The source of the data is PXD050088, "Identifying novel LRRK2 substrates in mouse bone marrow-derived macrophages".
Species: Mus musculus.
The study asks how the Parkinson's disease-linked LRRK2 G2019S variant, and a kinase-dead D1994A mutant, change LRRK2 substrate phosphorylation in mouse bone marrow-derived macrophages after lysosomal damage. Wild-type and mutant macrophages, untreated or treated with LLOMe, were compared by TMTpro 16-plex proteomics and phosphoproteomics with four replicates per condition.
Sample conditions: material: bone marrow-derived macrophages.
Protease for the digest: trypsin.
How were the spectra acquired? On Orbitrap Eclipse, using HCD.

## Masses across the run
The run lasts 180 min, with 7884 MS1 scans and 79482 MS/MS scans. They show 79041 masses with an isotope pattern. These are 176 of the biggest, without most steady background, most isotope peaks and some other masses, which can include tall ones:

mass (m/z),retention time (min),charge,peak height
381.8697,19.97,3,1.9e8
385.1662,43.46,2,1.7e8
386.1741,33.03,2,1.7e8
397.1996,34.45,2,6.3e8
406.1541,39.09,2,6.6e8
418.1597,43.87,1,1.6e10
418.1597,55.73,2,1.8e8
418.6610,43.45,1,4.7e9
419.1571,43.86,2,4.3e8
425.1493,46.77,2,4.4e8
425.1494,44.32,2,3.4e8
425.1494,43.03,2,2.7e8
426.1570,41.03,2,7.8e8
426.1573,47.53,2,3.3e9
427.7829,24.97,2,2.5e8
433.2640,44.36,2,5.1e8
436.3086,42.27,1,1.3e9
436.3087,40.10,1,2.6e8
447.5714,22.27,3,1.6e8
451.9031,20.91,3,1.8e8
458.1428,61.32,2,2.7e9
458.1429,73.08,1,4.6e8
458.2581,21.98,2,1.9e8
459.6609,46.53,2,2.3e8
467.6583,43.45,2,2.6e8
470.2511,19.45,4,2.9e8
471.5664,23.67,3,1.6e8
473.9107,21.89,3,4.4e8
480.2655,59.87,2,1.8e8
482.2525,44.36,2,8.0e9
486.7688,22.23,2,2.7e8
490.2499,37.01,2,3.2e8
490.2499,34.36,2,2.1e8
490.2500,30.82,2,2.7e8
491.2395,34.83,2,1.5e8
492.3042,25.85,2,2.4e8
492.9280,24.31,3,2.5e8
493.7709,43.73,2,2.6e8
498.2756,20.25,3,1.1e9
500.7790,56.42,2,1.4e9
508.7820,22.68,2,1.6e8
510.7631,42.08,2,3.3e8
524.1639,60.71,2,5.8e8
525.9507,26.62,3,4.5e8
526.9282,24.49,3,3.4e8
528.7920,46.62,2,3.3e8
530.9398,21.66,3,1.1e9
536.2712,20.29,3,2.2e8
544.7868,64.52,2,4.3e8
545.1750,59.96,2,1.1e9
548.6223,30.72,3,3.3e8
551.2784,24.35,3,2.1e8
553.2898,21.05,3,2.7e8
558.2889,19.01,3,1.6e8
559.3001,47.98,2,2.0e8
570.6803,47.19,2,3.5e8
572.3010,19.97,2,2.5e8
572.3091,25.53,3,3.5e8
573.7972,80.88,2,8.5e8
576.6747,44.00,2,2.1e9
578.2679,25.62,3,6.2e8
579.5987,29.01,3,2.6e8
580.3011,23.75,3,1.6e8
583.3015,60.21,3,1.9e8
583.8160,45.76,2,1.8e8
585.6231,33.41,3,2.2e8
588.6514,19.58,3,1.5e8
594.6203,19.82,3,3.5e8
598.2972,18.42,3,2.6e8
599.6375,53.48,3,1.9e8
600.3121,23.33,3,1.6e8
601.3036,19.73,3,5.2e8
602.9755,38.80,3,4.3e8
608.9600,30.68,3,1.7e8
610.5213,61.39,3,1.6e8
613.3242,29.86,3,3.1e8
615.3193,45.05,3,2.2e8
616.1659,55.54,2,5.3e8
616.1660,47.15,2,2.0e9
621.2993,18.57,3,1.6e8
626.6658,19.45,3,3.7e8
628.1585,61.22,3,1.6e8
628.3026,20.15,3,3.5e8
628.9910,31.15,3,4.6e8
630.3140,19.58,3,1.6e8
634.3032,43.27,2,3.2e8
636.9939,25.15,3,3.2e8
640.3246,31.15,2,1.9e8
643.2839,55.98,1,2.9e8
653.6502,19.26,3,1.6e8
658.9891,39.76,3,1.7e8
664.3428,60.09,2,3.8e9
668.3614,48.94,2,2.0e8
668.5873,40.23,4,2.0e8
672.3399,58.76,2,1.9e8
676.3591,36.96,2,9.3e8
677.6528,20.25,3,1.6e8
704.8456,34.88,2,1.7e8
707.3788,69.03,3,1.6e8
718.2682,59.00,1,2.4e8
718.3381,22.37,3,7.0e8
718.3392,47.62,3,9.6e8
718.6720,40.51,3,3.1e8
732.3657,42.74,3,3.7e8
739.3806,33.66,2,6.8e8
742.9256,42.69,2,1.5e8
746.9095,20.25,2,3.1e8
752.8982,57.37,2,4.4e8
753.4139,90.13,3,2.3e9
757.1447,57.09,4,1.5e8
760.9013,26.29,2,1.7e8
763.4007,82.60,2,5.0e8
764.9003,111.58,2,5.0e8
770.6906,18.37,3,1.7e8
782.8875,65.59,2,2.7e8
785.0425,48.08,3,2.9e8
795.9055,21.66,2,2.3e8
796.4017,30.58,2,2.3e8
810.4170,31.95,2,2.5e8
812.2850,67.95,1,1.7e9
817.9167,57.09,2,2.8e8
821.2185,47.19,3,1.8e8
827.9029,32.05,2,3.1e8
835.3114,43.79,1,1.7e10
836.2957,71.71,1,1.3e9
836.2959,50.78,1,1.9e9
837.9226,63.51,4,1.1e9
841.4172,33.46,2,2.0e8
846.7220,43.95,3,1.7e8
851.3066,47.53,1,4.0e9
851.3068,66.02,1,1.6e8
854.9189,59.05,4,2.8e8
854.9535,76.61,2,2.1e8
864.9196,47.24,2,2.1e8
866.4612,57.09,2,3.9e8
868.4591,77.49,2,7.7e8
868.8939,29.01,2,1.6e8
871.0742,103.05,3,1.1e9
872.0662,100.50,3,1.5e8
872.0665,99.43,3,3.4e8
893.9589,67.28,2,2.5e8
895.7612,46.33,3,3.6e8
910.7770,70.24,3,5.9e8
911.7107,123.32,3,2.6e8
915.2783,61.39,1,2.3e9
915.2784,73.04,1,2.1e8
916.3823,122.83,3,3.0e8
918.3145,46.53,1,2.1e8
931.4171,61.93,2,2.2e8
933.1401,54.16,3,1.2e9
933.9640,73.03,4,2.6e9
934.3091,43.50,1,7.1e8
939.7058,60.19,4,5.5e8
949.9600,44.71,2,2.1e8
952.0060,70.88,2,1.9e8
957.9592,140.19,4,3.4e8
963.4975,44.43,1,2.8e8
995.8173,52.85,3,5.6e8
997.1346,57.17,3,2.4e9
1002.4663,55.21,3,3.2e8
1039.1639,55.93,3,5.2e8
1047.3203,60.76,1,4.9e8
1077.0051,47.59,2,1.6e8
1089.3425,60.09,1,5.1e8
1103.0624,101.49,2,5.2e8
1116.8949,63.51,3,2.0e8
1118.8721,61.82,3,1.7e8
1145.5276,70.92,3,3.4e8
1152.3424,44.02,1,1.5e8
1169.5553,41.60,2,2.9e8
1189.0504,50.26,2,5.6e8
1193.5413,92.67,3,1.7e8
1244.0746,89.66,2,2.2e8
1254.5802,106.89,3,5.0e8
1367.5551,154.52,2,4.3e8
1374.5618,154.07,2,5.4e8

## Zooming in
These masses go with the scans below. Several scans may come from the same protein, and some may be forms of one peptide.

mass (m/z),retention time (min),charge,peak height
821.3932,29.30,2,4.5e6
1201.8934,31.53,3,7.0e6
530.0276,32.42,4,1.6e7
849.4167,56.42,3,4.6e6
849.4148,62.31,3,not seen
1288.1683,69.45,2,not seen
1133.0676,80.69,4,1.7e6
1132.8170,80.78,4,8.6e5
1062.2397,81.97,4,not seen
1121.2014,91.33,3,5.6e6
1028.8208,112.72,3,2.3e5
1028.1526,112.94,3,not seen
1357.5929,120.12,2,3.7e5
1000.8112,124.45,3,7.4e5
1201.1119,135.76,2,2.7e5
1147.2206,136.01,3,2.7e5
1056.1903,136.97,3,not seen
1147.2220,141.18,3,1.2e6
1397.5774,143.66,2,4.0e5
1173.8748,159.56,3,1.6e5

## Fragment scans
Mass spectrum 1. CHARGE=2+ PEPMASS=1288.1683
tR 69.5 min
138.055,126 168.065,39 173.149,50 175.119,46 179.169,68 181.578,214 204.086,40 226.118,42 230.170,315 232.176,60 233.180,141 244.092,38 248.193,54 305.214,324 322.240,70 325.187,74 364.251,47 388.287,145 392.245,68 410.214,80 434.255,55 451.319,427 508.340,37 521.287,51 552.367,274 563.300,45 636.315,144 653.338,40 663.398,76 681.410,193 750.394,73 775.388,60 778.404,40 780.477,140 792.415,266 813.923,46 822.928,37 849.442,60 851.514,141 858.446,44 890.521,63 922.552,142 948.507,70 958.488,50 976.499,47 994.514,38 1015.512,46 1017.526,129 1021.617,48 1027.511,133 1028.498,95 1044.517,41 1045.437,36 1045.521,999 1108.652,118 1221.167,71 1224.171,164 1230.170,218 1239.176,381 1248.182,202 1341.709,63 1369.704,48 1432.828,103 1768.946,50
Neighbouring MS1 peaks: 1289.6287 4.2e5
Peptide: [+304.2071]-SEDRPSS[+79.9663]PQVSVAAVETK[+304.2071]
Confidence: very strong
Other possibilities: none
From: TP53-binding protein 1 (Tp53bp1, P70399)
Fragment annotation: internal PQ (226.118), whole tag (305.214), internal PQV (325.187), a1 (364.251), b1 (392.245), y1 (451.319), b2 (521.287), y2 (552.367), b3 (636.315), y3-18 (663.398), y3 (681.410), b4-17 (775.388), b12-98^2 (778.404), y4 (780.477), b4 (792.415), b13-98^2 (813.923), b14-98^2 (849.442), y5 (851.514), y6 (922.552), a6 (948.507), b6-18 (958.488), b6 (976.499), y7 (1021.617), b7-98 (1045.521), y8 (1108.652), prec-98^2 (1239.176), b10-98 (1369.704), y11 (1432.828)

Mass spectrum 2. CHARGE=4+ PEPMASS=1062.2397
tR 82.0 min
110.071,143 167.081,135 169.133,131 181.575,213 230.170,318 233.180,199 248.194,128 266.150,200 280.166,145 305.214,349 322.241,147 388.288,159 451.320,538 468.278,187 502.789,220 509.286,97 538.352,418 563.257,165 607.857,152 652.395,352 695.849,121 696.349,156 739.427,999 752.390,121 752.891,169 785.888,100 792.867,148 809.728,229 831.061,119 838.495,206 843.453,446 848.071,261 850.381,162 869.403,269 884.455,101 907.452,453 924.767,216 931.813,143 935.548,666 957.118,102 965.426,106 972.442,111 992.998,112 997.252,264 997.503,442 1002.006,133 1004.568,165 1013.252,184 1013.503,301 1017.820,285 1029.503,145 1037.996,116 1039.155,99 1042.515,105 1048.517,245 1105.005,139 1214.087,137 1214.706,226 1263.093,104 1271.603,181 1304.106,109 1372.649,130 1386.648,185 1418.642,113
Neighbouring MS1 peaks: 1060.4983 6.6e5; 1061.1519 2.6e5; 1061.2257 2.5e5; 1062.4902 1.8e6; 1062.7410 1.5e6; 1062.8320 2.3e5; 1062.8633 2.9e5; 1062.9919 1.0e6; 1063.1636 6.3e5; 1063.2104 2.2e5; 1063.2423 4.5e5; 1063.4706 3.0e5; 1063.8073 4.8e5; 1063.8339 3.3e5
Peptide: [+304.2071]-M[+15.9949]ESLGS[+79.9663]PRTEEDRENTQIDDTEPLS[+79.9663]PVSNSK[+304.2071]
Confidence: moderate
Other possibilities: [+304.2071]-M[+15.9949]ES[+79.9663]LGSPRTEEDRENTQIDDTEPLS[+79.9663]PVSNSK[+304.2071] (very weak)
From: TP53-binding protein 1 (Tp53bp1, P70399)
Fragment annotation for the first candidate: whole tag (305.214), y1 (451.320), y6^2 (468.278), y7-98^2 (502.789), y2 (538.352), y9-98^2 (607.857), y3 (652.395), b10-98^2 (695.849), b10-98^2 isotope (696.349), y4 (739.427), y5 (838.495), b6-98 (907.452), y6 (935.548), y7-98 (1004.568), y9-98 (1214.706), b22-98^2 (1418.642)

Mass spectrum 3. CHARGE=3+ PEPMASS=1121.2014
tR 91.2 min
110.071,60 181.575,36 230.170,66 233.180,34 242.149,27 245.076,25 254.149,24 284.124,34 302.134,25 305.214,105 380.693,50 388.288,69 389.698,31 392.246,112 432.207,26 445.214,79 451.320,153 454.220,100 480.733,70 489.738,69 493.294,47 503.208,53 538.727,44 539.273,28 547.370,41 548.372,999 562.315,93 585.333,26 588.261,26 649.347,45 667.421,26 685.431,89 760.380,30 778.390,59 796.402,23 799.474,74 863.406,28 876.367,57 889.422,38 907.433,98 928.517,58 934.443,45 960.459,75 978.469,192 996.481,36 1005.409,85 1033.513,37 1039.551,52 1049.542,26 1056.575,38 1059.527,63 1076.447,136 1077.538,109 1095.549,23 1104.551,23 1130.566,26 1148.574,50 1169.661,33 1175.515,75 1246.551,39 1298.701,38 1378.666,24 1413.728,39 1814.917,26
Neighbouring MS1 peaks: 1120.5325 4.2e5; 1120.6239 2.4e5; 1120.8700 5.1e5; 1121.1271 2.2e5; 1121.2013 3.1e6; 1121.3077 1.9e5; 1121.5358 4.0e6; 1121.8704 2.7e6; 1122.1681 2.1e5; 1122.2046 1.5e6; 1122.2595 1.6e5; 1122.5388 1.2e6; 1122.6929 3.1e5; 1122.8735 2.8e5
Peptide: [+304.2071]-STS[+79.9663]SEEAVATEAGGSSLDELQENHPK[+304.2071]
Confidence: moderate
Other possibilities: [+304.2071]-STSS[+79.9663]EEAVATEAGGSSLDELQENHPK[+304.2071] (very weak)
From: Unconventional prefoldin RPB5 interactor (Uri1, Q3TLD5)
Fragment annotation for the first candidate: immonium H (110.071), internal LQ (242.149), internal DE (245.076), internal ATE-18 (284.124), internal ATE (302.134), whole tag (305.214), b1 (392.246), y1 (451.320), b2 (493.294), y2 (548.372), b3-98 (562.315), y7^2 (585.333), b4-98 (649.347), y3-18 (667.421), y3 (685.431), b5-98 (778.390), y4 (799.474), b5 (876.367), b6-98 (907.433), y5 (928.517), b7-98 (978.469), b6 (1005.409), y6-17 (1039.551), y6 (1056.575), b7 (1076.447), b8-98 (1077.538), b9-98 (1148.574), y7 (1169.661), b8 (1175.515), b9 (1246.551), y8 (1298.701), b11-98 (1378.666), y9 (1413.728), y14 (1814.917)

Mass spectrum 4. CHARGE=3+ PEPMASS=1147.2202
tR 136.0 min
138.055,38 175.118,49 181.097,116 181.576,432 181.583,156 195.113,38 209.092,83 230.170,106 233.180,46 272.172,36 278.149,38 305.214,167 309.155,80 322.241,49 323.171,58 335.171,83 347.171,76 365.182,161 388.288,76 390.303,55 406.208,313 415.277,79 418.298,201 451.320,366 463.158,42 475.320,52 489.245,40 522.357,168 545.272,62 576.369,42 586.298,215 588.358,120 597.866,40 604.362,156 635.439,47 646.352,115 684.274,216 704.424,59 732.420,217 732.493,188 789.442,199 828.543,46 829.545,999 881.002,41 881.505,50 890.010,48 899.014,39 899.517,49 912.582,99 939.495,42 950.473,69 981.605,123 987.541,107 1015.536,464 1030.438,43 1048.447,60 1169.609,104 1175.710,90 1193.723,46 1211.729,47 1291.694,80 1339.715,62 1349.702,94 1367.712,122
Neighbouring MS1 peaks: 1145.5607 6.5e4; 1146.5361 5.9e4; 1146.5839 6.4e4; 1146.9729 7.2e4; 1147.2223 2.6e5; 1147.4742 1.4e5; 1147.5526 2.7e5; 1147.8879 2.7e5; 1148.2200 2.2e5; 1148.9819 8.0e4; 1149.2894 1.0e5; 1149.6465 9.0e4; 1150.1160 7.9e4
Peptide: [+304.2071]-LGEQGPEPGPTPPQT[+79.9663]PT[+79.9663]PPST[+79.9663]PPLAK[+304.2071]
Confidence: moderate
Other possibilities: [+304.2071]-LGEQGPEPGPT[+79.9663]PPQT[+79.9663]PTPPST[+79.9663]PPLAK[+304.2071] (very weak); [+304.2071]-LGEQGPEPGPT[+79.9663]PPQTPT[+79.9663]PPST[+79.9663]PPLAK[+304.2071] (very weak)
From: Rho GTPase-activating protein 17 (Arhgap17, Q3UIA2)
Fragment annotation for the first candidate: internal PP (195.113), whole tag (305.214), internal PPQ (323.171), a1 (390.303), y5^2 (415.277), b1 (418.298), y1 (451.320), internal T[+79.9663]PPS (463.158), b2 (475.320), y2 (522.357), a3 (576.369), b3 (604.362), y3 (635.439), y9^2 (646.352), a4 (704.424), b4 (732.420), y4 (732.493), b5 (789.442), y5 (829.545), y6-98 (912.582), a7 (987.541), b7 (1015.536), b9 (1169.609), y9-98 (1193.723), y9 (1291.694), a11 (1339.715), b11-18 (1349.702), b11 (1367.712)

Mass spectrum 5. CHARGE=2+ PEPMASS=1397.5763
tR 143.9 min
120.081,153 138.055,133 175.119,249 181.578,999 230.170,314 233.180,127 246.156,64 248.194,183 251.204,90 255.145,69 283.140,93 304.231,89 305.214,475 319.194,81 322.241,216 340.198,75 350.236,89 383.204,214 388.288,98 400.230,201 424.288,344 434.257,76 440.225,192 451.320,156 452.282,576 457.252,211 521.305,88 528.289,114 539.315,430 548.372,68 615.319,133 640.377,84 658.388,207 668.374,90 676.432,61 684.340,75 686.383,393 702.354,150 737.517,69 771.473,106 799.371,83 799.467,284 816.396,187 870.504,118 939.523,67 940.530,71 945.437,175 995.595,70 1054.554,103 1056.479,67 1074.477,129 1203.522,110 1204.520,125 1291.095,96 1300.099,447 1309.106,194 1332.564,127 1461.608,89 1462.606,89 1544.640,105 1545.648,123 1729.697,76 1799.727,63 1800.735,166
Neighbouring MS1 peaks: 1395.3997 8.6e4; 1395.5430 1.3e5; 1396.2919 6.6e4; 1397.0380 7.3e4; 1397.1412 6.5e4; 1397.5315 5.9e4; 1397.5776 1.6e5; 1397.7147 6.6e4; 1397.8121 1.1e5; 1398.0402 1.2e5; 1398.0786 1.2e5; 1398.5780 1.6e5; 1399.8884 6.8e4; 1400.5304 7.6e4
Peptide: [+304.2071]-FSFLAS[+79.9663]DT[+79.9663]EEEEENSSAGPGAR
Confidence: very strong
Other possibilities: none
From: Histone-lysine N-methyltransferase SETD1A (Setd1a, E9PYH6)
Fragment annotation: immonium F (120.081), y1 (175.119), y2 (246.156), internal AGPG (283.140), whole tag (305.214), y4-17 (383.204), y4 (400.230), a1 (424.288), y5-17 (440.225), b1 (452.282), y5 (457.252), b2-18 (521.305), y6 (528.289), b2 (539.315), y7 (615.319), a3 (658.388), b3-18 (668.374), y8-18 (684.340), b3 (686.383), y8 (702.354), a4 (771.473), y9-17 (799.371), b4 (799.467), y9 (816.396), b5 (870.504), b6-98 (939.523), b6-98 isotope (940.530), y10 (945.437), b7-98 (1054.554), y11-18 (1056.479), y11 (1074.477), y12 (1203.522), y12 isotope (1204.520), y13 (1332.564), y14 (1461.608), y14 isotope (1462.606), y15-98 (1544.640), y15-98 isotope (1545.648)

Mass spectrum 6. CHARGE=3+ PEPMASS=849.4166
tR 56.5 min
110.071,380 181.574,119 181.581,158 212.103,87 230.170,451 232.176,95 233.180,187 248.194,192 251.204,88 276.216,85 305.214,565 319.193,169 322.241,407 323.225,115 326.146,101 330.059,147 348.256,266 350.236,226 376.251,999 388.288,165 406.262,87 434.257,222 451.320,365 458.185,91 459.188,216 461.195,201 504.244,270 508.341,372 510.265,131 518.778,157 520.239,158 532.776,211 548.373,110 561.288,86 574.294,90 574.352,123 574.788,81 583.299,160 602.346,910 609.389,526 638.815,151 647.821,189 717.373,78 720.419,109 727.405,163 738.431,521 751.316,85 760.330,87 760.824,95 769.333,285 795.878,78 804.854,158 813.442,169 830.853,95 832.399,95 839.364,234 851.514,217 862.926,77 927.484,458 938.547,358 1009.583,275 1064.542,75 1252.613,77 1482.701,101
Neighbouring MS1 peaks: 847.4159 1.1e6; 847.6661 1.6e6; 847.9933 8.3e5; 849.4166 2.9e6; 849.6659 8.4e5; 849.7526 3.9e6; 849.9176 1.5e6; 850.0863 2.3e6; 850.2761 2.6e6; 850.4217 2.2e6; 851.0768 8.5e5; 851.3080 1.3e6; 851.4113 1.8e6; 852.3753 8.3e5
Peptide: [+304.2071]-APEPNNHTEY[+79.9663]ASIETGK[+304.2071]
Confidence: very strong
Other possibilities: none
From: Tyrosine-protein phosphatase non-receptor type substrate 1 (Sirpa, P97797)
Fragment annotation: immonium H (110.071), internal PN (212.103), whole tag (305.214), internal PNN (326.146), a1 (348.256), b1 (376.251), y1 (451.320), y2 (508.341), b7^2 (532.776), b8-18^2 (574.294), a3 (574.352), b8-17^2 (574.788), b8^2 (583.299), b3 (602.346), y3 (609.389), b9-18^2 (638.815), b9^2 (647.821), y4-18 (720.419), y4 (738.431), b10-18^2 (760.330), b10-17^2 (760.824), b10^2 (769.333), b11^2 (804.854), b5 (813.442), b12-18^2 (839.364), y5 (851.514), b6 (927.484), y6 (938.547), y7 (1009.583), b7 (1064.542), y8 (1252.613), y10 (1482.701)

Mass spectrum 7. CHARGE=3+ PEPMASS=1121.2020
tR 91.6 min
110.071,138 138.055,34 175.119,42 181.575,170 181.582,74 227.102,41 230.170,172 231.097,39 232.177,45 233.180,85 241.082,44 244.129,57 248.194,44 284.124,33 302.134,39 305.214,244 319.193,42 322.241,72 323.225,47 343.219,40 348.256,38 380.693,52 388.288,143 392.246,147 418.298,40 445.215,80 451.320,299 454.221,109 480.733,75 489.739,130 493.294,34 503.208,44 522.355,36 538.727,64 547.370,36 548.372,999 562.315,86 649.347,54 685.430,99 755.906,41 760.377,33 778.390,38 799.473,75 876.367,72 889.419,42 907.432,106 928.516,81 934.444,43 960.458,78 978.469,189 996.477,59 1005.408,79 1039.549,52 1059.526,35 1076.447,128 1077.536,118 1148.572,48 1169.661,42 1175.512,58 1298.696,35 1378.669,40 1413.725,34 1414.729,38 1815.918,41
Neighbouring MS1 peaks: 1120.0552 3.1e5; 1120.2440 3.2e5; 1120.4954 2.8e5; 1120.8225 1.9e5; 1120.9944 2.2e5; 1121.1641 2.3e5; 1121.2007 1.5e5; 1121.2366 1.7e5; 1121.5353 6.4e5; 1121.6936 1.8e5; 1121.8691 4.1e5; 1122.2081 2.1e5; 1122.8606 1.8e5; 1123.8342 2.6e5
Peptide: [+304.2071]-STS[+79.9663]SEEAVATEAGGSSLDELQENHPK[+304.2071]
Confidence: moderate
Other possibilities: [+304.2071]-STSS[+79.9663]EEAVATEAGGSSLDELQENHPK[+304.2071] (very weak)
From: Unconventional prefoldin RPB5 interactor (Uri1, Q3TLD5)
Fragment annotation for the first candidate: immonium H (110.071), internal TE (231.097), internal ATE-18 (284.124), internal ATE (302.134), whole tag (305.214), y3^2 (343.219), b1 (392.246), y1 (451.320), b2 (493.294), y2 (548.372), b3-98 (562.315), b4-98 (649.347), y3 (685.430), b5-98 (778.390), y4 (799.473), b5 (876.367), b6-98 (907.432), y5 (928.516), b7-98 (978.469), b6 (1005.408), y6-17 (1039.549), b7 (1076.447), b8-98 (1077.536), b9-98 (1148.572), y7 (1169.661), b8 (1175.512), y8 (1298.696), b11-98 (1378.669), y9 (1413.725), y9 isotope (1414.729)

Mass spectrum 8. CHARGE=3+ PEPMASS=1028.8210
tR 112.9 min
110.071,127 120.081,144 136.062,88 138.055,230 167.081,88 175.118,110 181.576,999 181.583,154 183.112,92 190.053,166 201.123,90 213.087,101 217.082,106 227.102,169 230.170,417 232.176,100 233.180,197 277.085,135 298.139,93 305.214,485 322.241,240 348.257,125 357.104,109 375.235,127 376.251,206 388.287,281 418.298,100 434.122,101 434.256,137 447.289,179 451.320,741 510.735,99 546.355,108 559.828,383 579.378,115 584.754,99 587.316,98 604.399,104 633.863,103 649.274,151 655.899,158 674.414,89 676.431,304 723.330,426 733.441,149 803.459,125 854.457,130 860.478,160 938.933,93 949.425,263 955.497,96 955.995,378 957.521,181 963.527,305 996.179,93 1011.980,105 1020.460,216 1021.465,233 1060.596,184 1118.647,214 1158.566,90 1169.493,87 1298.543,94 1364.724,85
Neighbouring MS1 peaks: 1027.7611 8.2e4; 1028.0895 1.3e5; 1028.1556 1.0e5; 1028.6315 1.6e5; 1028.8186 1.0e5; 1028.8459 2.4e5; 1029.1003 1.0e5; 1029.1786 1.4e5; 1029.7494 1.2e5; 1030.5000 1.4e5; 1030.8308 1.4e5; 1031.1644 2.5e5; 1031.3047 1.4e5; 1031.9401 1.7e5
Peptide: [+304.2071]-EEC[+57.0215]PEAM[+15.9949]EVETSVISIDS[+79.9663]PQK[+304.2071] with an M+2 precursor
Confidence: strong
Other possibilities: none
From: TP53-binding protein 1 (Tp53bp1, P70399)
Fragment annotation: internal PEA (298.139), whole tag (305.214), b1 (434.256), y1 (451.320), y2 (579.378), y3 (676.431), b3 (723.330), y5-98 (860.478), b5 (949.425), b6 (1020.460), b6 isotope (1021.465), y7-98 (1060.596), y7 (1158.566)

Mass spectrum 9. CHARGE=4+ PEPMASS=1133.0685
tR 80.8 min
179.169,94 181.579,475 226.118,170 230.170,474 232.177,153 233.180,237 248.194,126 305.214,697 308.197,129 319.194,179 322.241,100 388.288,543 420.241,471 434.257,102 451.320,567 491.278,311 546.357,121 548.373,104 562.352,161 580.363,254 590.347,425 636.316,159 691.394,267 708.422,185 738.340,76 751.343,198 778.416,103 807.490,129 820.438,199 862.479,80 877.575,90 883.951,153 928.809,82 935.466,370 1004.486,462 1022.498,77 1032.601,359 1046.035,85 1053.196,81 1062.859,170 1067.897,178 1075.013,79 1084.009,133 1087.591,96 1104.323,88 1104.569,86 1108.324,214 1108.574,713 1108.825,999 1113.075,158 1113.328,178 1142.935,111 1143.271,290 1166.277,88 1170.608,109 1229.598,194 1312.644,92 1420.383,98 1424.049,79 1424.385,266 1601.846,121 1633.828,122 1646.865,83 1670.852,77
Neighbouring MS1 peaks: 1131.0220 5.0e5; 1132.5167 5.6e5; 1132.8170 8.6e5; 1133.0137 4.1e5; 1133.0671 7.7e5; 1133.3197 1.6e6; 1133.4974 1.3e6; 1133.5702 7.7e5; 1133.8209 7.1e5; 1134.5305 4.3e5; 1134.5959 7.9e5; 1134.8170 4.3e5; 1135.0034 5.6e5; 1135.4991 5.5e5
Peptide: [+304.2071]-DAVTEDS[+79.9663]PQPPLPSVRDEPVRPDQETQQPQVQEK[+304.2071] with an M+1 precursor
Confidence: moderate
Other possibilities: [+304.2071]-DAVTEDSPQPPLPS[+79.9663]VRDEPVRPDQETQQPQVQEK[+304.2071] with an M+1 precursor (very weak)
From: TP53-binding protein 1 (Tp53bp1, P70399)
Fragment annotation for the first candidate: whole tag (305.214), internal PPL (308.197), b1 (420.241), y1 (451.320), b2 (491.278), a3 (562.352), y2 (580.363), b3 (590.347), b4 (691.394), y3 (708.422), y4 (807.490), b5 (820.438), b6 (935.466), b7-98 (1004.486), y6 (1032.601), b17-98^2 (1046.035), y25^3 (1067.897), prec-98^4 (1108.324), prec-98^4 isotope (1108.574), prec-98^4 2nd isotope (1108.825), y27^3 (1142.935), y27^3 isotope (1143.271), y17^2 (1170.608), b9-98 (1229.598), b13-98 (1633.828), y11 (1646.865)

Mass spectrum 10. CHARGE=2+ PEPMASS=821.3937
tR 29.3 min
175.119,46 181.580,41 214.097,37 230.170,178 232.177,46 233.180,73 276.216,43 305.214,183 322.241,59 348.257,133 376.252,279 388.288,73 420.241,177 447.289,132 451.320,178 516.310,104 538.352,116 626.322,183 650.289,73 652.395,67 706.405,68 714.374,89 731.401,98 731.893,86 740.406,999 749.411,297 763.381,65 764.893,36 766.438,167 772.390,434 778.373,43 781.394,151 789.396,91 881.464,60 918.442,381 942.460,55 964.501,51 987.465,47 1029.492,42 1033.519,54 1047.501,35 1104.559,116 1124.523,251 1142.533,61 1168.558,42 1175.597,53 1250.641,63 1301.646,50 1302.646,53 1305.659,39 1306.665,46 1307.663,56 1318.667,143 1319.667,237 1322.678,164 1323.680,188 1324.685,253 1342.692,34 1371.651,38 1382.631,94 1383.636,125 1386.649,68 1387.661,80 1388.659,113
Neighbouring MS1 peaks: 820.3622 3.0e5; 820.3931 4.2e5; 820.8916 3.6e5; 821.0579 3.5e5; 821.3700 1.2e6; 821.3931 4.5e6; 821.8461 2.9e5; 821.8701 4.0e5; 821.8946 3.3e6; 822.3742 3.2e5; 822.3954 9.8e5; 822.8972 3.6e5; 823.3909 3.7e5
Peptide: [+304.2071]-AAS[+79.9663]M[+15.9949]DNNSK[+304.2071]
Confidence: very strong
Other possibilities: none
From: Forkhead box protein O1 (Foxo1, Q9R1E0)
Fragment annotation: whole tag (305.214), a1 (348.257), b1 (376.252), b2 (447.289), y1 (451.320), b3-98 (516.310), y2 (538.352), y3 (652.395), y4-17 (749.411), y4 (766.438), b5-98 (778.373), prec-64^2 (789.396), y5 (881.464), y6-64 (964.501), y8-98 (1168.558)

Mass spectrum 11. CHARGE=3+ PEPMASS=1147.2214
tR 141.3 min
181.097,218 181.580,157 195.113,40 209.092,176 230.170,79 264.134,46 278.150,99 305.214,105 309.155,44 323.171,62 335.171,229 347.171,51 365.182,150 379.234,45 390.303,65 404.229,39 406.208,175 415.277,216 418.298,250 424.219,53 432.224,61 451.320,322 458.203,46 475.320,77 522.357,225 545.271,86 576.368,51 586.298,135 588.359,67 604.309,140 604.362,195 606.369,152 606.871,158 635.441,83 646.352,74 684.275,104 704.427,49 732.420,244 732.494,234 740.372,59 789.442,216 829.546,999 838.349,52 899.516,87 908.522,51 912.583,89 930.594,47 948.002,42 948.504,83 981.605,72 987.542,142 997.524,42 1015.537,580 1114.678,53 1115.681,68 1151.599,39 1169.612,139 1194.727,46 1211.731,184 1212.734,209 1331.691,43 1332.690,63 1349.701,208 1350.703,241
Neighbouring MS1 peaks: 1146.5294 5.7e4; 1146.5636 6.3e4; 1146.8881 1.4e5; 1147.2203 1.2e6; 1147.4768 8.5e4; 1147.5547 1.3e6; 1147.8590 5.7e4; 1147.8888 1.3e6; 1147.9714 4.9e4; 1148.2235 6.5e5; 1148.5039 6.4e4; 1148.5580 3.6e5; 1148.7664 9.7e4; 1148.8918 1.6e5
Peptide: [+304.2071]-LGEQGPEPGPT[+79.9663]PPQT[+79.9663]PT[+79.9663]PPSTPPLAK[+304.2071]
Confidence: very strong
Other possibilities: none
From: Rho GTPase-activating protein 17 (Arhgap17, Q3UIA2)
Fragment annotation: internal PP (195.113), whole tag (305.214), internal PPQ (323.171), internal PPLA (379.234), a1 (390.303), y5^2 (415.277), b1 (418.298), y1 (451.320), b2 (475.320), y2 (522.357), a3 (576.368), b3 (604.362), y9^2 (606.369), y9^2 isotope (606.871), y3 (635.441), a4 (704.427), b4 (732.420), y4 (732.494), b5 (789.442), y5 (829.546), y6-18 (912.583), y6 (930.594), y15-98^2 (948.002), y15-98^2 isotope (948.504), a7 (987.542), b7-18 (997.524), b7 (1015.537), y8 (1114.678), y8 isotope (1115.681), b9-18 (1151.599), b9 (1169.612), y9 (1211.731), y9 isotope (1212.734), b11-98 (1349.701), b11-98 isotope (1350.703)

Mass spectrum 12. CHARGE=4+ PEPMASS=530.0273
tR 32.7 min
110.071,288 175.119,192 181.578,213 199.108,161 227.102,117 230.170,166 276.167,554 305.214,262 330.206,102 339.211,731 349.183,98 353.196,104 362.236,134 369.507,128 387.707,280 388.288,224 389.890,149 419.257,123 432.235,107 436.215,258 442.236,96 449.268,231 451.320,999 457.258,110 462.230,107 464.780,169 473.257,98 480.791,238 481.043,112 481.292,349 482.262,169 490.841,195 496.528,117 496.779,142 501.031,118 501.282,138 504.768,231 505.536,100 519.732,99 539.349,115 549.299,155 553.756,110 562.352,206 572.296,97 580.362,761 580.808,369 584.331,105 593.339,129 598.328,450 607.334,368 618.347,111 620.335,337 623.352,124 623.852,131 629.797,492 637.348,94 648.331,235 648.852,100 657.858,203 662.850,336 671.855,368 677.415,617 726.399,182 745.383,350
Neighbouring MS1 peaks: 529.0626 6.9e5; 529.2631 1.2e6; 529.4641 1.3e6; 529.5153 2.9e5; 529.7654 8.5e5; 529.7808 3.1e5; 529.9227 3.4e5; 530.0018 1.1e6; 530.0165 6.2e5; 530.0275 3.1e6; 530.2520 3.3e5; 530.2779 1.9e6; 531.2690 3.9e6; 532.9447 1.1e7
Peptide: [+304.2071]-GSTSS[+79.9663]TRLHEPEK[+304.2071]
Confidence: weak
Other possibilities: [+304.2071]-GSTSST[+79.9663]RLHEPEK[+304.2071] (very weak); [+304.2071]-GSTS[+79.9663]STRLHEPEK[+304.2071] (very weak); [+304.2071]-GST[+79.9663]SSTRLHEPEK[+304.2071] (very weak)
From: Tyrosine-protein phosphatase non-receptor type substrate 1 (Sirpa, P97797)
Fragment annotation for the first candidate: immonium H (110.071), whole tag (305.214), y3-18^2 (330.206), y3^2 (339.211), b1 (362.236), b2 (449.268), y1 (451.320), b7-98^2 (482.262), prec-98^4 (505.536), y2-18 (562.352), y2 (580.362), b9-98^2 (607.334), b4 (637.348), b10-98^2 (671.855), y3 (677.415)

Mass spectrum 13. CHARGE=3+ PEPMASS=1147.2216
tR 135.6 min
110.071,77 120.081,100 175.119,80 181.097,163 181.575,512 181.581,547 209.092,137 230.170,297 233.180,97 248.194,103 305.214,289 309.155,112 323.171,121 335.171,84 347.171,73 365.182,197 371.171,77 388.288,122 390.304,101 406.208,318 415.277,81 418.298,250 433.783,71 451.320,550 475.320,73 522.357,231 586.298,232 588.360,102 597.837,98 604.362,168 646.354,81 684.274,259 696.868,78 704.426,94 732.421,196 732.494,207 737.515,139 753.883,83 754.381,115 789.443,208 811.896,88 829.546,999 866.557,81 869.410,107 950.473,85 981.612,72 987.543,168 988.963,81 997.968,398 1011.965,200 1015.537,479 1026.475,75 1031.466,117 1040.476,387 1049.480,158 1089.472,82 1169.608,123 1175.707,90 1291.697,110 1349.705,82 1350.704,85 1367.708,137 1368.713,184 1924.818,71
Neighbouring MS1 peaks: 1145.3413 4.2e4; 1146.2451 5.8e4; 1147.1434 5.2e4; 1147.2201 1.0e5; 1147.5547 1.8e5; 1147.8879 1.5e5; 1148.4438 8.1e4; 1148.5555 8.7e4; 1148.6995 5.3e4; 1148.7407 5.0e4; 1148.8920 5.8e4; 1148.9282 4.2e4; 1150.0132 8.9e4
Same precursor as scan 11, but 6 min earlier. A modification may sit on another residue here, which would move the fragments between the two sites. Shared peaks include that scan's b5, b7, b9, y1, y2, y4, y5 and y5^2.
Peptide: [+304.2071]-LGEQGPEPGPTPPQT[+79.9663]PT[+79.9663]PPST[+79.9663]PPLAK[+304.2071]
Confidence: weak
Other possibilities: [+304.2071]-LGEQGPEPGPTPPQT[+79.9663]PT[+79.9663]PPS[+79.9663]TPPLAK[+304.2071] (very weak); [+304.2071]-LGEQGPEPGPT[+79.9663]PPQT[+79.9663]PTPPST[+79.9663]PPLAK[+304.2071] (very weak)
From: Rho GTPase-activating protein 17 (Arhgap17, Q3UIA2)
Fragment annotation for the first candidate: whole tag (305.214), internal PPQ (323.171), a1 (390.304), y5^2 (415.277), b1 (418.298), y1 (451.320), b2 (475.320), y2 (522.357), b3 (604.362), y9^2 (646.354), a4 (704.426), b4 (732.421), y4 (732.494), b5 (789.443), y5 (829.546), a7 (987.543), b7 (1015.537), b9 (1169.608), y9 (1291.697), b11-18 (1349.705), b11-18 isotope (1350.704), b11 (1367.708), b11 isotope (1368.713)

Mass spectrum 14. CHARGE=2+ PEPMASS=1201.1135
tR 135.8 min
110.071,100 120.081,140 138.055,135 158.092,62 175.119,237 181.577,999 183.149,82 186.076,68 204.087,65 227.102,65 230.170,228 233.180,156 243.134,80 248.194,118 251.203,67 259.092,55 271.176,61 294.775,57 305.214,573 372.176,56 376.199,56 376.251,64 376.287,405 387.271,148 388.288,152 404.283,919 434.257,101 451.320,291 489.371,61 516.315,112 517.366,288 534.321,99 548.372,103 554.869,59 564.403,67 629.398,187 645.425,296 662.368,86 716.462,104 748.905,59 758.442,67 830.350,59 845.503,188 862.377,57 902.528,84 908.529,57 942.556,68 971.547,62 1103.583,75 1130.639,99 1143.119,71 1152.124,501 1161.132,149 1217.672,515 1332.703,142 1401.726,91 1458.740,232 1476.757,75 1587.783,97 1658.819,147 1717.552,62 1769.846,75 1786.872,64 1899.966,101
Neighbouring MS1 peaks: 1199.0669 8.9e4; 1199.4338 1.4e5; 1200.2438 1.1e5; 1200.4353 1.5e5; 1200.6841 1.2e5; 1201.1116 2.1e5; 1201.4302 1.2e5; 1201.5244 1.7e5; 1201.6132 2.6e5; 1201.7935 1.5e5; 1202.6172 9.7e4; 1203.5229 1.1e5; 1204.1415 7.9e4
Peptide: [+304.2071]-VIQAEGS[+79.9663]DSSTLAEIEVLR
Confidence: very strong
Other possibilities: none
From: Leucine zipper protein 1 (Luzp1, Q8R4U7)
Fragment annotation: y1-17 (158.092), y1 (175.119), internal EI (243.134), y2-17 (271.176), whole tag (305.214), internal EIE (372.176), a1 (376.287), y3 (387.271), b1 (404.283), a2 (489.371), y4 (516.315), b2 (517.366), y5 (629.398), b3 (645.425), b4 (716.462), y6 (758.442), b5 (845.503), b6 (902.528), y8 (942.556), b7-98 (971.547), y10 (1130.639), prec-98^2 (1152.124), y11 (1217.672), y12 (1332.703), y13-98 (1401.726), y14-98 (1458.740), y15-98 (1587.783), y16-98 (1658.819), y17-98 (1786.872), y18-98 (1899.966)

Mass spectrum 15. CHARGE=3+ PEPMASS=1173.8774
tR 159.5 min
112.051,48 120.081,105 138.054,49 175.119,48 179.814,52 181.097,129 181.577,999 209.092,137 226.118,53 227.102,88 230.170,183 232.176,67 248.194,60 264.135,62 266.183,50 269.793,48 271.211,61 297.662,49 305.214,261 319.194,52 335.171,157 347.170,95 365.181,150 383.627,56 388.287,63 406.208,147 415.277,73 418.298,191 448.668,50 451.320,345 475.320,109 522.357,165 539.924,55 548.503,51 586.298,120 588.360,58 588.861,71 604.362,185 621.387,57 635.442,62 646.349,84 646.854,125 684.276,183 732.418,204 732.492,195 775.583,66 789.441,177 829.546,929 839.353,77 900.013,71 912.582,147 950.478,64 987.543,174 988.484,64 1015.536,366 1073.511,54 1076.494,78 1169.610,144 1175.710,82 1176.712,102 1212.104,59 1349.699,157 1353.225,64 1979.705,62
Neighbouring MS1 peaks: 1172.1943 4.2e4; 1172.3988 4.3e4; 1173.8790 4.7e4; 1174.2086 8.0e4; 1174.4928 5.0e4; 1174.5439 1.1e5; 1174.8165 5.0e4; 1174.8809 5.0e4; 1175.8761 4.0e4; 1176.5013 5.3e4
Compared with scan 11, this peptide measures about 79.97 Da heavier. The peaks in common include scan 11's b7, b9, y1, y2, y3, y4, y5 and y5^2. Shifted by that mass, divided by the ion's charge: scan 11's y9^2 to 646.349.
Peptide: [+304.2071]-LGEQGPEPGPT[+79.9663]PPQT[+79.9663]PT[+79.9663]PPST[+79.9663]PPLAK[+304.2071]
Confidence: moderate
Other possibilities: [+304.2071]-LGEQGPEPGPT[+79.9663]PPQT[+79.9663]PTPPS[+79.9663]T[+79.9663]PPLAK[+304.2071] (very weak); [+304.2071]-LGEQGPEPGPT[+79.9663]PPQTPT[+79.9663]PPS[+79.9663]T[+79.9663]PPLAK[+304.2071] (very weak)
From: Rho GTPase-activating protein 17 (Arhgap17, Q3UIA2)
Fragment annotation for the first candidate: internal PE-18 (209.092), internal PQ (226.118), internal PE (227.102), whole tag (305.214), y5^2 (415.277), b1 (418.298), y1 (451.320), b2 (475.320), y2 (522.357), b3 (604.362), y3 (635.442), y9^2 (646.349), y9^2 isotope (646.854), b4 (732.418), y4 (732.492), b5 (789.441), y5 (829.546), y6-98 (912.582), a7 (987.543), b7 (1015.536), b9 (1169.610), b11-98 (1349.699)

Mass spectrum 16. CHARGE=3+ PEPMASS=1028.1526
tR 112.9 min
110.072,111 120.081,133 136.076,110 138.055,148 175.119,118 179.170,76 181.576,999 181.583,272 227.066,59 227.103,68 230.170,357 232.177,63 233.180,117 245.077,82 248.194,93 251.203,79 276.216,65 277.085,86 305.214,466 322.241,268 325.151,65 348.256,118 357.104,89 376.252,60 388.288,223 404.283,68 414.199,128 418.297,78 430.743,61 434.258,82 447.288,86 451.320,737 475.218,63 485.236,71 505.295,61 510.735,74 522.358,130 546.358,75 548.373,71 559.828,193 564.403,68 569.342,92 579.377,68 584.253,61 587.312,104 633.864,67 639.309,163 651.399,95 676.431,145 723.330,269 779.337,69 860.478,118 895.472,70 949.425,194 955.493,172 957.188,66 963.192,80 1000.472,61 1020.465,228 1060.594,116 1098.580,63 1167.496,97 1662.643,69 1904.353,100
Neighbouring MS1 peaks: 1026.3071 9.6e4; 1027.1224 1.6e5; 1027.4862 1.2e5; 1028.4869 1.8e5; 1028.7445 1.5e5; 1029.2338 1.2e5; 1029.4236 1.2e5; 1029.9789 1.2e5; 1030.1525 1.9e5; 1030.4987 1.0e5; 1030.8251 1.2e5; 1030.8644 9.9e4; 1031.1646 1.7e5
Peptide: [+304.2071]-EEC[+57.0215]PEAM[+15.9949]EVETSVISIDS[+79.9663]PQK[+304.2071]
Confidence: very strong
Other possibilities: none
From: TP53-binding protein 1 (Tp53bp1, P70399)
Fragment annotation: whole tag (305.214), y5-98^2 (430.743), b1 (434.258), y1 (451.320), y2 (579.377), y3 (676.431), b3 (723.330), y5-98 (860.478), b5 (949.425), b6 (1020.465), y7-98 (1060.594), b7 (1167.496)

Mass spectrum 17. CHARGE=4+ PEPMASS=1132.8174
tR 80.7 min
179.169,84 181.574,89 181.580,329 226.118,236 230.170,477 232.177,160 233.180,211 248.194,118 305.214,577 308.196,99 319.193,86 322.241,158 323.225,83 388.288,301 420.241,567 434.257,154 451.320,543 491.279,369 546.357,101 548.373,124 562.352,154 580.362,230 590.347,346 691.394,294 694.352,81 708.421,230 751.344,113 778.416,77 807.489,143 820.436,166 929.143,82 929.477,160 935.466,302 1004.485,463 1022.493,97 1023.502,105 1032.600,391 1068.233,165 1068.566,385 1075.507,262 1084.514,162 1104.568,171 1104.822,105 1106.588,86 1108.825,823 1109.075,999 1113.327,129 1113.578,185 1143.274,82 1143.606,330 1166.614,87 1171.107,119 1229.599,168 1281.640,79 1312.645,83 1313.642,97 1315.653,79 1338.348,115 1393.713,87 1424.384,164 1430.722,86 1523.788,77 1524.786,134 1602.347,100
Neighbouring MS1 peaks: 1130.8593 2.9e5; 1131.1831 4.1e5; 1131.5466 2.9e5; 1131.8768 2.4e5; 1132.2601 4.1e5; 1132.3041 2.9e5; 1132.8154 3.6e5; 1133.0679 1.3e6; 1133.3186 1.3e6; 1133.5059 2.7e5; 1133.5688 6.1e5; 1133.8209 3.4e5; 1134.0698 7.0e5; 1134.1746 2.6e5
Peptide: [+304.2071]-DAVTEDS[+79.9663]PQPPLPSVRDEPVRPDQETQQPQVQEK[+304.2071]
Confidence: moderate
Other possibilities: [+304.2071]-DAVTEDSPQPPLPS[+79.9663]VRDEPVRPDQETQQPQVQEK[+304.2071] (very weak)
From: TP53-binding protein 1 (Tp53bp1, P70399)
Fragment annotation for the first candidate: whole tag (305.214), internal PPL (308.196), b1 (420.241), y1 (451.320), b2 (491.279), a3 (562.352), y2 (580.362), b3 (590.347), b4 (691.394), y3 (708.421), y4 (807.489), b5 (820.436), b6 (935.466), b7-98 (1004.485), y6 (1032.600), b9-98 (1229.599), y31^3 (1313.642)

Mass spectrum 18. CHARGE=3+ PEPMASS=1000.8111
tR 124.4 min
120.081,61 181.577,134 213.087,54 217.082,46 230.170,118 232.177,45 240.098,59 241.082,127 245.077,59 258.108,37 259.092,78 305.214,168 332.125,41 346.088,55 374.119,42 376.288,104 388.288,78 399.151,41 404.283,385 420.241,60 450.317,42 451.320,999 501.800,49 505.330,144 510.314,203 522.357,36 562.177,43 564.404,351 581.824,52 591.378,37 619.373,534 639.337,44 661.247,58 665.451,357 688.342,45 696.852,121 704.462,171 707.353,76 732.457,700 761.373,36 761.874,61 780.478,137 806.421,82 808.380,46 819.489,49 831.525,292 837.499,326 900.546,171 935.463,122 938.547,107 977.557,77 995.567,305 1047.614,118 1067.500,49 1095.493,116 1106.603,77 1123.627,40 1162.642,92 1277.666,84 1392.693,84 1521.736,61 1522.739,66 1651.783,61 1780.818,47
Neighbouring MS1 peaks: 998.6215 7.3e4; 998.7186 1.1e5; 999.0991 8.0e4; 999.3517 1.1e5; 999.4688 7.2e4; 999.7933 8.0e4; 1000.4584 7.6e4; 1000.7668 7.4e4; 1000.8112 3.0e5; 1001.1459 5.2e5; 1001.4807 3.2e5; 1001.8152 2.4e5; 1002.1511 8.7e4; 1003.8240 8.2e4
Peptide: [+304.2071]-VTNIVS[+79.9663]FDDDEEEQGTGDTLK[+304.2071]
Confidence: very strong
Other possibilities: none
From: Sorting nexin-29 (Snx29, Q9D3S3)
Fragment annotation: immonium F (120.081), internal DT (217.082), internal EQ-18 (240.098), internal EE-18 (241.082), internal DE (245.077), internal EQ (258.108), internal EE (259.092), whole tag (305.214), internal DDD (346.088), internal DEE (374.119), a1 (376.288), b1 (404.283), y1 (451.320), b2 (505.330), y2 (564.404), a3 (591.378), b3 (619.373), y3 (665.451), a4 (704.462), b4 (732.457), y4 (780.478), y5-18 (819.489), b5 (831.525), y5 (837.499), b6-98 (900.546), y6 (938.547), y7-18 (977.557), y7 (995.567), b7-98 (1047.614), y8-17 (1106.603), y8 (1123.627), b8-98 (1162.642), b9-98 (1277.666), b10-98 (1392.693), b11-98 (1521.736), b11-98 isotope (1522.739)

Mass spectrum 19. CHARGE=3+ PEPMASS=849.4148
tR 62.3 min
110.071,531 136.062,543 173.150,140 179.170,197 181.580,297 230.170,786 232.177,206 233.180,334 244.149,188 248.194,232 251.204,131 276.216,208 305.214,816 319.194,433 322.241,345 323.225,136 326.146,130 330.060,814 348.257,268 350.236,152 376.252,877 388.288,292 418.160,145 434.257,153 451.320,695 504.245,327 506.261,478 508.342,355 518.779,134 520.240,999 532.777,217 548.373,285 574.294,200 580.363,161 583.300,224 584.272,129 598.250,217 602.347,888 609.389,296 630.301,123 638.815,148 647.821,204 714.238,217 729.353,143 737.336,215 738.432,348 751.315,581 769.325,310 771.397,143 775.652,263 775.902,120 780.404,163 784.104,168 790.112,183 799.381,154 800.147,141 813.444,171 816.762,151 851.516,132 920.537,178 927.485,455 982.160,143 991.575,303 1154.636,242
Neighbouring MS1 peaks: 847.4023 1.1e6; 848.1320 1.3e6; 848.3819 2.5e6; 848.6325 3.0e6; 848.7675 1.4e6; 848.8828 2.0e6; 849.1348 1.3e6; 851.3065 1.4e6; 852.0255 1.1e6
The same precursor as scan 6, but 6 min later. A modification may sit on another residue here, which would move the fragments between the two sites. The peaks in common include that scan's b7^2, b8^2, b9^2, y1, y2, y3, y4 and y5.
Peptide: [+304.2071]-APEPNNHTEYAS[+79.9663]IETGK[+304.2071]
Confidence: very strong
Other possibilities: none
From: Tyrosine-protein phosphatase non-receptor type substrate 1 (Sirpa, P97797)
Fragment annotation: immonium H (110.071), whole tag (305.214), internal PNN (326.146), a1 (348.257), b1 (376.252), y1 (451.320), y2 (508.342), b7^2 (532.777), b8-18^2 (574.294), b8^2 (583.300), b3 (602.347), y3 (609.389), b9-18^2 (638.815), b9^2 (647.821), b10^2 (729.353), y4 (738.432), b12-98^2 (799.381), b5 (813.444), prec-98^3 (816.762), y5 (851.516), y6-98 (920.537), b6 (927.485), y7-98 (991.575), y8-98 (1154.636)

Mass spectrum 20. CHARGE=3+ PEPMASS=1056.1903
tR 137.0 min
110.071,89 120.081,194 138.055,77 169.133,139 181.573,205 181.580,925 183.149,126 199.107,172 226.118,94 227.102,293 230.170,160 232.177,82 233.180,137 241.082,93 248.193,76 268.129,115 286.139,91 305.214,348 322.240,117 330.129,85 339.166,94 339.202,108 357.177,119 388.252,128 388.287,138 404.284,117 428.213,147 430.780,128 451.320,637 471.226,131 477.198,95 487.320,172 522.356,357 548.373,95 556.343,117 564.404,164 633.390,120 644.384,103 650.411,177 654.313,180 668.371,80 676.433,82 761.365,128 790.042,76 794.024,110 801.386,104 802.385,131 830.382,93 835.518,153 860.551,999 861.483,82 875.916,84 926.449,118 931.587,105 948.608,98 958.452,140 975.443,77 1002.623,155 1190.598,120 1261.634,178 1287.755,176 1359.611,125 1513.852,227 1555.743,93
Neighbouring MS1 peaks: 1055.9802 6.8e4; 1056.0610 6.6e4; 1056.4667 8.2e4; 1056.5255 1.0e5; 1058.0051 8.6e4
Peptide: [+304.2071]-T[+79.9663]VS[+79.9663]FSAAEEAPVPEPSTAAPLQAK[+304.2071]
Confidence: strong
Other possibilities: [+304.2071]-T[+79.9663]VSFS[+79.9663]AAEEAPVPEPSTAAPLQAK[+304.2071] (very weak)
From: Histone-lysine N-methyltransferase SETD1A (Setd1a, E9PYH6)
Fragment annotation for the first candidate: immonium F (120.081), internal PST-18 (268.129), internal PST (286.139), whole tag (305.214), internal AEE (330.129), internal PLQ (339.202), internal PSTA (357.177), internal PSTAA (428.213), y5^2 (430.780), y1 (451.320), b2-98 (487.320), y2 (522.356), y3-17 (633.390), y10^2 (644.384), y3 (650.411), b3-98 (654.313), b4-98 (801.386), y5 (860.551), y6 (931.587), y7 (1002.623), y10 (1287.755), b10-98 (1359.611), y12 (1513.852), b12-98 (1555.743)

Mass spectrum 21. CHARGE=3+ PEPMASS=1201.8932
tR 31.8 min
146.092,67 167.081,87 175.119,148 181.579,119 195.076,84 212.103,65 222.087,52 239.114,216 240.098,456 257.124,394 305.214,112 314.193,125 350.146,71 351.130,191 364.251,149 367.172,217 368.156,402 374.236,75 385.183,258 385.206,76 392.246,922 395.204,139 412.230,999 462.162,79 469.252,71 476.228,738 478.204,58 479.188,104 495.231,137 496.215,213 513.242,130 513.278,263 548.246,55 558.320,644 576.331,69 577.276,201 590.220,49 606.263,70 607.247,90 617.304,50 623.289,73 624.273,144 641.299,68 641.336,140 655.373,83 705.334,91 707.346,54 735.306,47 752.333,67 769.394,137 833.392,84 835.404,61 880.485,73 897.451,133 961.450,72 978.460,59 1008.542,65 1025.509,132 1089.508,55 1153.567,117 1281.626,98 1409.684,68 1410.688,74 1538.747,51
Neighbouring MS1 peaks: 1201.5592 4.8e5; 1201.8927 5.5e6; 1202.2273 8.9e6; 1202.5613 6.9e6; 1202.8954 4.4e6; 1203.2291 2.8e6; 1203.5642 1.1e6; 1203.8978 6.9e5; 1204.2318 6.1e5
Peptide: [+304.2071]-SPS[+79.9663]PPQQQQQQQQQQQQQQQQQTPGM[+15.9949]R
Confidence: strong
Other possibilities: none
From: Rho GTPase-activating protein 17 (Arhgap17, Q3UIA2)
Fragment annotation: y1 (175.119), y3-17^2 (181.579), whole tag (305.214), a1 (364.251), internal QQQ (385.183), b1 (392.246), y4-64 (412.230), y4 (476.228), internal QQQQ (513.242), y5-64 (513.278), b3-98 (558.320), y5 (577.276), y6-64 (641.336), b4-98 (655.373), y6 (705.334), internal PPQQQQ (707.346), y7-64 (769.394), y7 (833.392), b6-98 (880.485), y8-64 (897.451), y8 (961.450), b6 (978.460), b7-98 (1008.542), y9-64 (1025.509), y9 (1089.508), y10-64 (1153.567), y11-64 (1281.626), y12-64 (1409.684), y12-64 isotope (1410.688)

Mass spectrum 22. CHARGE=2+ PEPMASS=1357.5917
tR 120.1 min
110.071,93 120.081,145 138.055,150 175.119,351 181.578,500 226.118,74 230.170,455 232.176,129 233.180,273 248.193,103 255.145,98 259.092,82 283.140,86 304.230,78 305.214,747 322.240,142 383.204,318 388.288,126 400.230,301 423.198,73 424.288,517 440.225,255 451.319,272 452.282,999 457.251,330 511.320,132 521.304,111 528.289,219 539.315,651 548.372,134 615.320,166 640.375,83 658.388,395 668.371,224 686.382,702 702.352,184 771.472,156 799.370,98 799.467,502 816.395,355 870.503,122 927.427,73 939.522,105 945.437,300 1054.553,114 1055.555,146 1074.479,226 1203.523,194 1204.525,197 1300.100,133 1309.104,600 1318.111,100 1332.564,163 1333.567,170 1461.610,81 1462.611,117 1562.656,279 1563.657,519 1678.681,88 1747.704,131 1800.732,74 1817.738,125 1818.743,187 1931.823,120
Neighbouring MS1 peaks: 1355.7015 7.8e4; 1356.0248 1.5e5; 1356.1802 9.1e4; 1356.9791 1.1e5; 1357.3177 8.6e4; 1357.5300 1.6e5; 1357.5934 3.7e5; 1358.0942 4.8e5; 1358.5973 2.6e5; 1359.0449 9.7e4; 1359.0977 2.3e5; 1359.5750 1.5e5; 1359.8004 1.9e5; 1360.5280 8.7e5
Relative to scan 5, the neutral mass is about 79.97 Da lighter. The peaks in common include scan 5's y7, y8, y9, y10, y11, y12, y13 and y14.
Peptide: [+304.2071]-FSFLAS[+79.9663]DTEEEEENSSAGPGAR
Confidence: very strong
Other possibilities: none
From: Histone-lysine N-methyltransferase SETD1A (Setd1a, E9PYH6)
Fragment annotation: immonium F (120.081), y1 (175.119), internal AGP (226.118), internal EE (259.092), internal AGPG (283.140), whole tag (305.214), y4-17 (383.204), y4 (400.230), a1 (424.288), y5-17 (440.225), b1 (452.282), y5 (457.251), a2 (511.320), b2-18 (521.304), y6 (528.289), b2 (539.315), y7 (615.320), a3 (658.388), b3-18 (668.371), b3 (686.382), y8 (702.352), a4 (771.472), y9-17 (799.370), b4 (799.467), y9 (816.395), b5 (870.503), y10-18 (927.427), b6-98 (939.522), y10 (945.437), b7-98 (1054.553), b7-98 isotope (1055.555), y11 (1074.479), y12 (1203.523), y12 isotope (1204.525), y13 (1332.564), y13 isotope (1333.567), y14 (1461.610), y14 isotope (1462.611), y15 (1562.656), y15 isotope (1563.657), y18-98 (1817.738), y18-98 isotope (1818.743)

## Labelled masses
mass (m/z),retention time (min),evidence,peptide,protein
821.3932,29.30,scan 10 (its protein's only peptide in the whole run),[+304.2071]-AAS[+79.9663]M[+15.9949]DNNSK[+304.2071],Foxo1 (rests on one peptide)
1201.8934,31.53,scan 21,[+304.2071]-SPS[+79.9663]PPQQQQQQQQQQQQQQQQQTPGM[+15.9949]R,Arhgap17
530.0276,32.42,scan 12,[+304.2071]-GSTSS[+79.9663]TRLHEPEK[+304.2071] (site uncertain),Sirpa
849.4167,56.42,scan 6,[+304.2071]-APEPNNHTEY[+79.9663]ASIETGK[+304.2071],Sirpa
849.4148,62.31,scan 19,[+304.2071]-APEPNNHTEYAS[+79.9663]IETGK[+304.2071],Sirpa
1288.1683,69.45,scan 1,[+304.2071]-SEDRPSS[+79.9663]PQVSVAAVETK[+304.2071],Tp53bp1
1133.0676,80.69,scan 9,[+304.2071]-DAVTEDS[+79.9663]PQPPLPSVRDEPVRPDQETQQPQVQEK[+304.2071] with an M+1 precursor (site uncertain),Tp53bp1
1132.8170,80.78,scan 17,[+304.2071]-DAVTEDS[+79.9663]PQPPLPSVRDEPVRPDQETQQPQVQEK[+304.2071] (site uncertain),Tp53bp1
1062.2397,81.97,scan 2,[+304.2071]-M[+15.9949]ESLGS[+79.9663]PRTEEDRENTQIDDTEPLS[+79.9663]PVSNSK[+304.2071] (site uncertain),Tp53bp1
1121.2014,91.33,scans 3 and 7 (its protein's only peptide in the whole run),[+304.2071]-STS[+79.9663]SEEAVATEAGGSSLDELQENHPK[+304.2071] (site uncertain),Uri1 (rests on one peptide)
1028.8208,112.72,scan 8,[+304.2071]-EEC[+57.0215]PEAM[+15.9949]EVETSVISIDS[+79.9663]PQK[+304.2071] with an M+2 precursor,Tp53bp1
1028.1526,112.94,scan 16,[+304.2071]-EEC[+57.0215]PEAM[+15.9949]EVETSVISIDS[+79.9663]PQK[+304.2071],Tp53bp1
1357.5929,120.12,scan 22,[+304.2071]-FSFLAS[+79.9663]DTEEEEENSSAGPGAR,Setd1a
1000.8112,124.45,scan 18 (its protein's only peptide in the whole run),[+304.2071]-VTNIVS[+79.9663]FDDDEEEQGTGDTLK[+304.2071],Snx29 (rests on one peptide)
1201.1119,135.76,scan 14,[+304.2071]-VIQAEGS[+79.9663]DSSTLAEIEVLR,Luzp1
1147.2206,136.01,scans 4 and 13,[+304.2071]-LGEQGPEPGPTPPQT[+79.9663]PT[+79.9663]PPST[+79.9663]PPLAK[+304.2071] (site uncertain),Arhgap17
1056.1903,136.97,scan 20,[+304.2071]-T[+79.9663]VS[+79.9663]FSAAEEAPVPEPSTAAPLQAK[+304.2071] (site uncertain),Setd1a
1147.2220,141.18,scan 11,[+304.2071]-LGEQGPEPGPT[+79.9663]PPQT[+79.9663]PT[+79.9663]PPSTPPLAK[+304.2071],Arhgap17
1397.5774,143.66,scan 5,[+304.2071]-FSFLAS[+79.9663]DT[+79.9663]EEEEENSSAGPGAR,Setd1a
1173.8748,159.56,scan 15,[+304.2071]-LGEQGPEPGPT[+79.9663]PPQT[+79.9663]PT[+79.9663]PPST[+79.9663]PPLAK[+304.2071] (site uncertain),Arhgap17

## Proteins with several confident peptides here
- Scans 1, 2, 8, 9, 16 and 17: 4 peptides of TP53-binding protein 1 (Tp53bp1, P70399). These scans cover residues 262-279, 528-558, 702-722 and 816-849 of its 1969 residues.
- Scans 4, 11, 13, 15 and 21: 2 peptides of Rho GTPase-activating protein 17 (Arhgap17, Q3UIA2). These scans cover residues 669-695 and 720-745 of its 846 residues.
- Scans 5, 20 and 22: 2 peptides of Histone-lysine N-methyltransferase SETD1A (Setd1a, E9PYH6). These scans cover residues 516-537 and 1174-1197 of its 1716 residues.
- Scans 6, 12 and 19: 2 peptides of Tyrosine-protein phosphatase non-receptor type substrate 1 (Sirpa, P97797). These scans cover residues 405-417 and 455-471 of its 513 residues.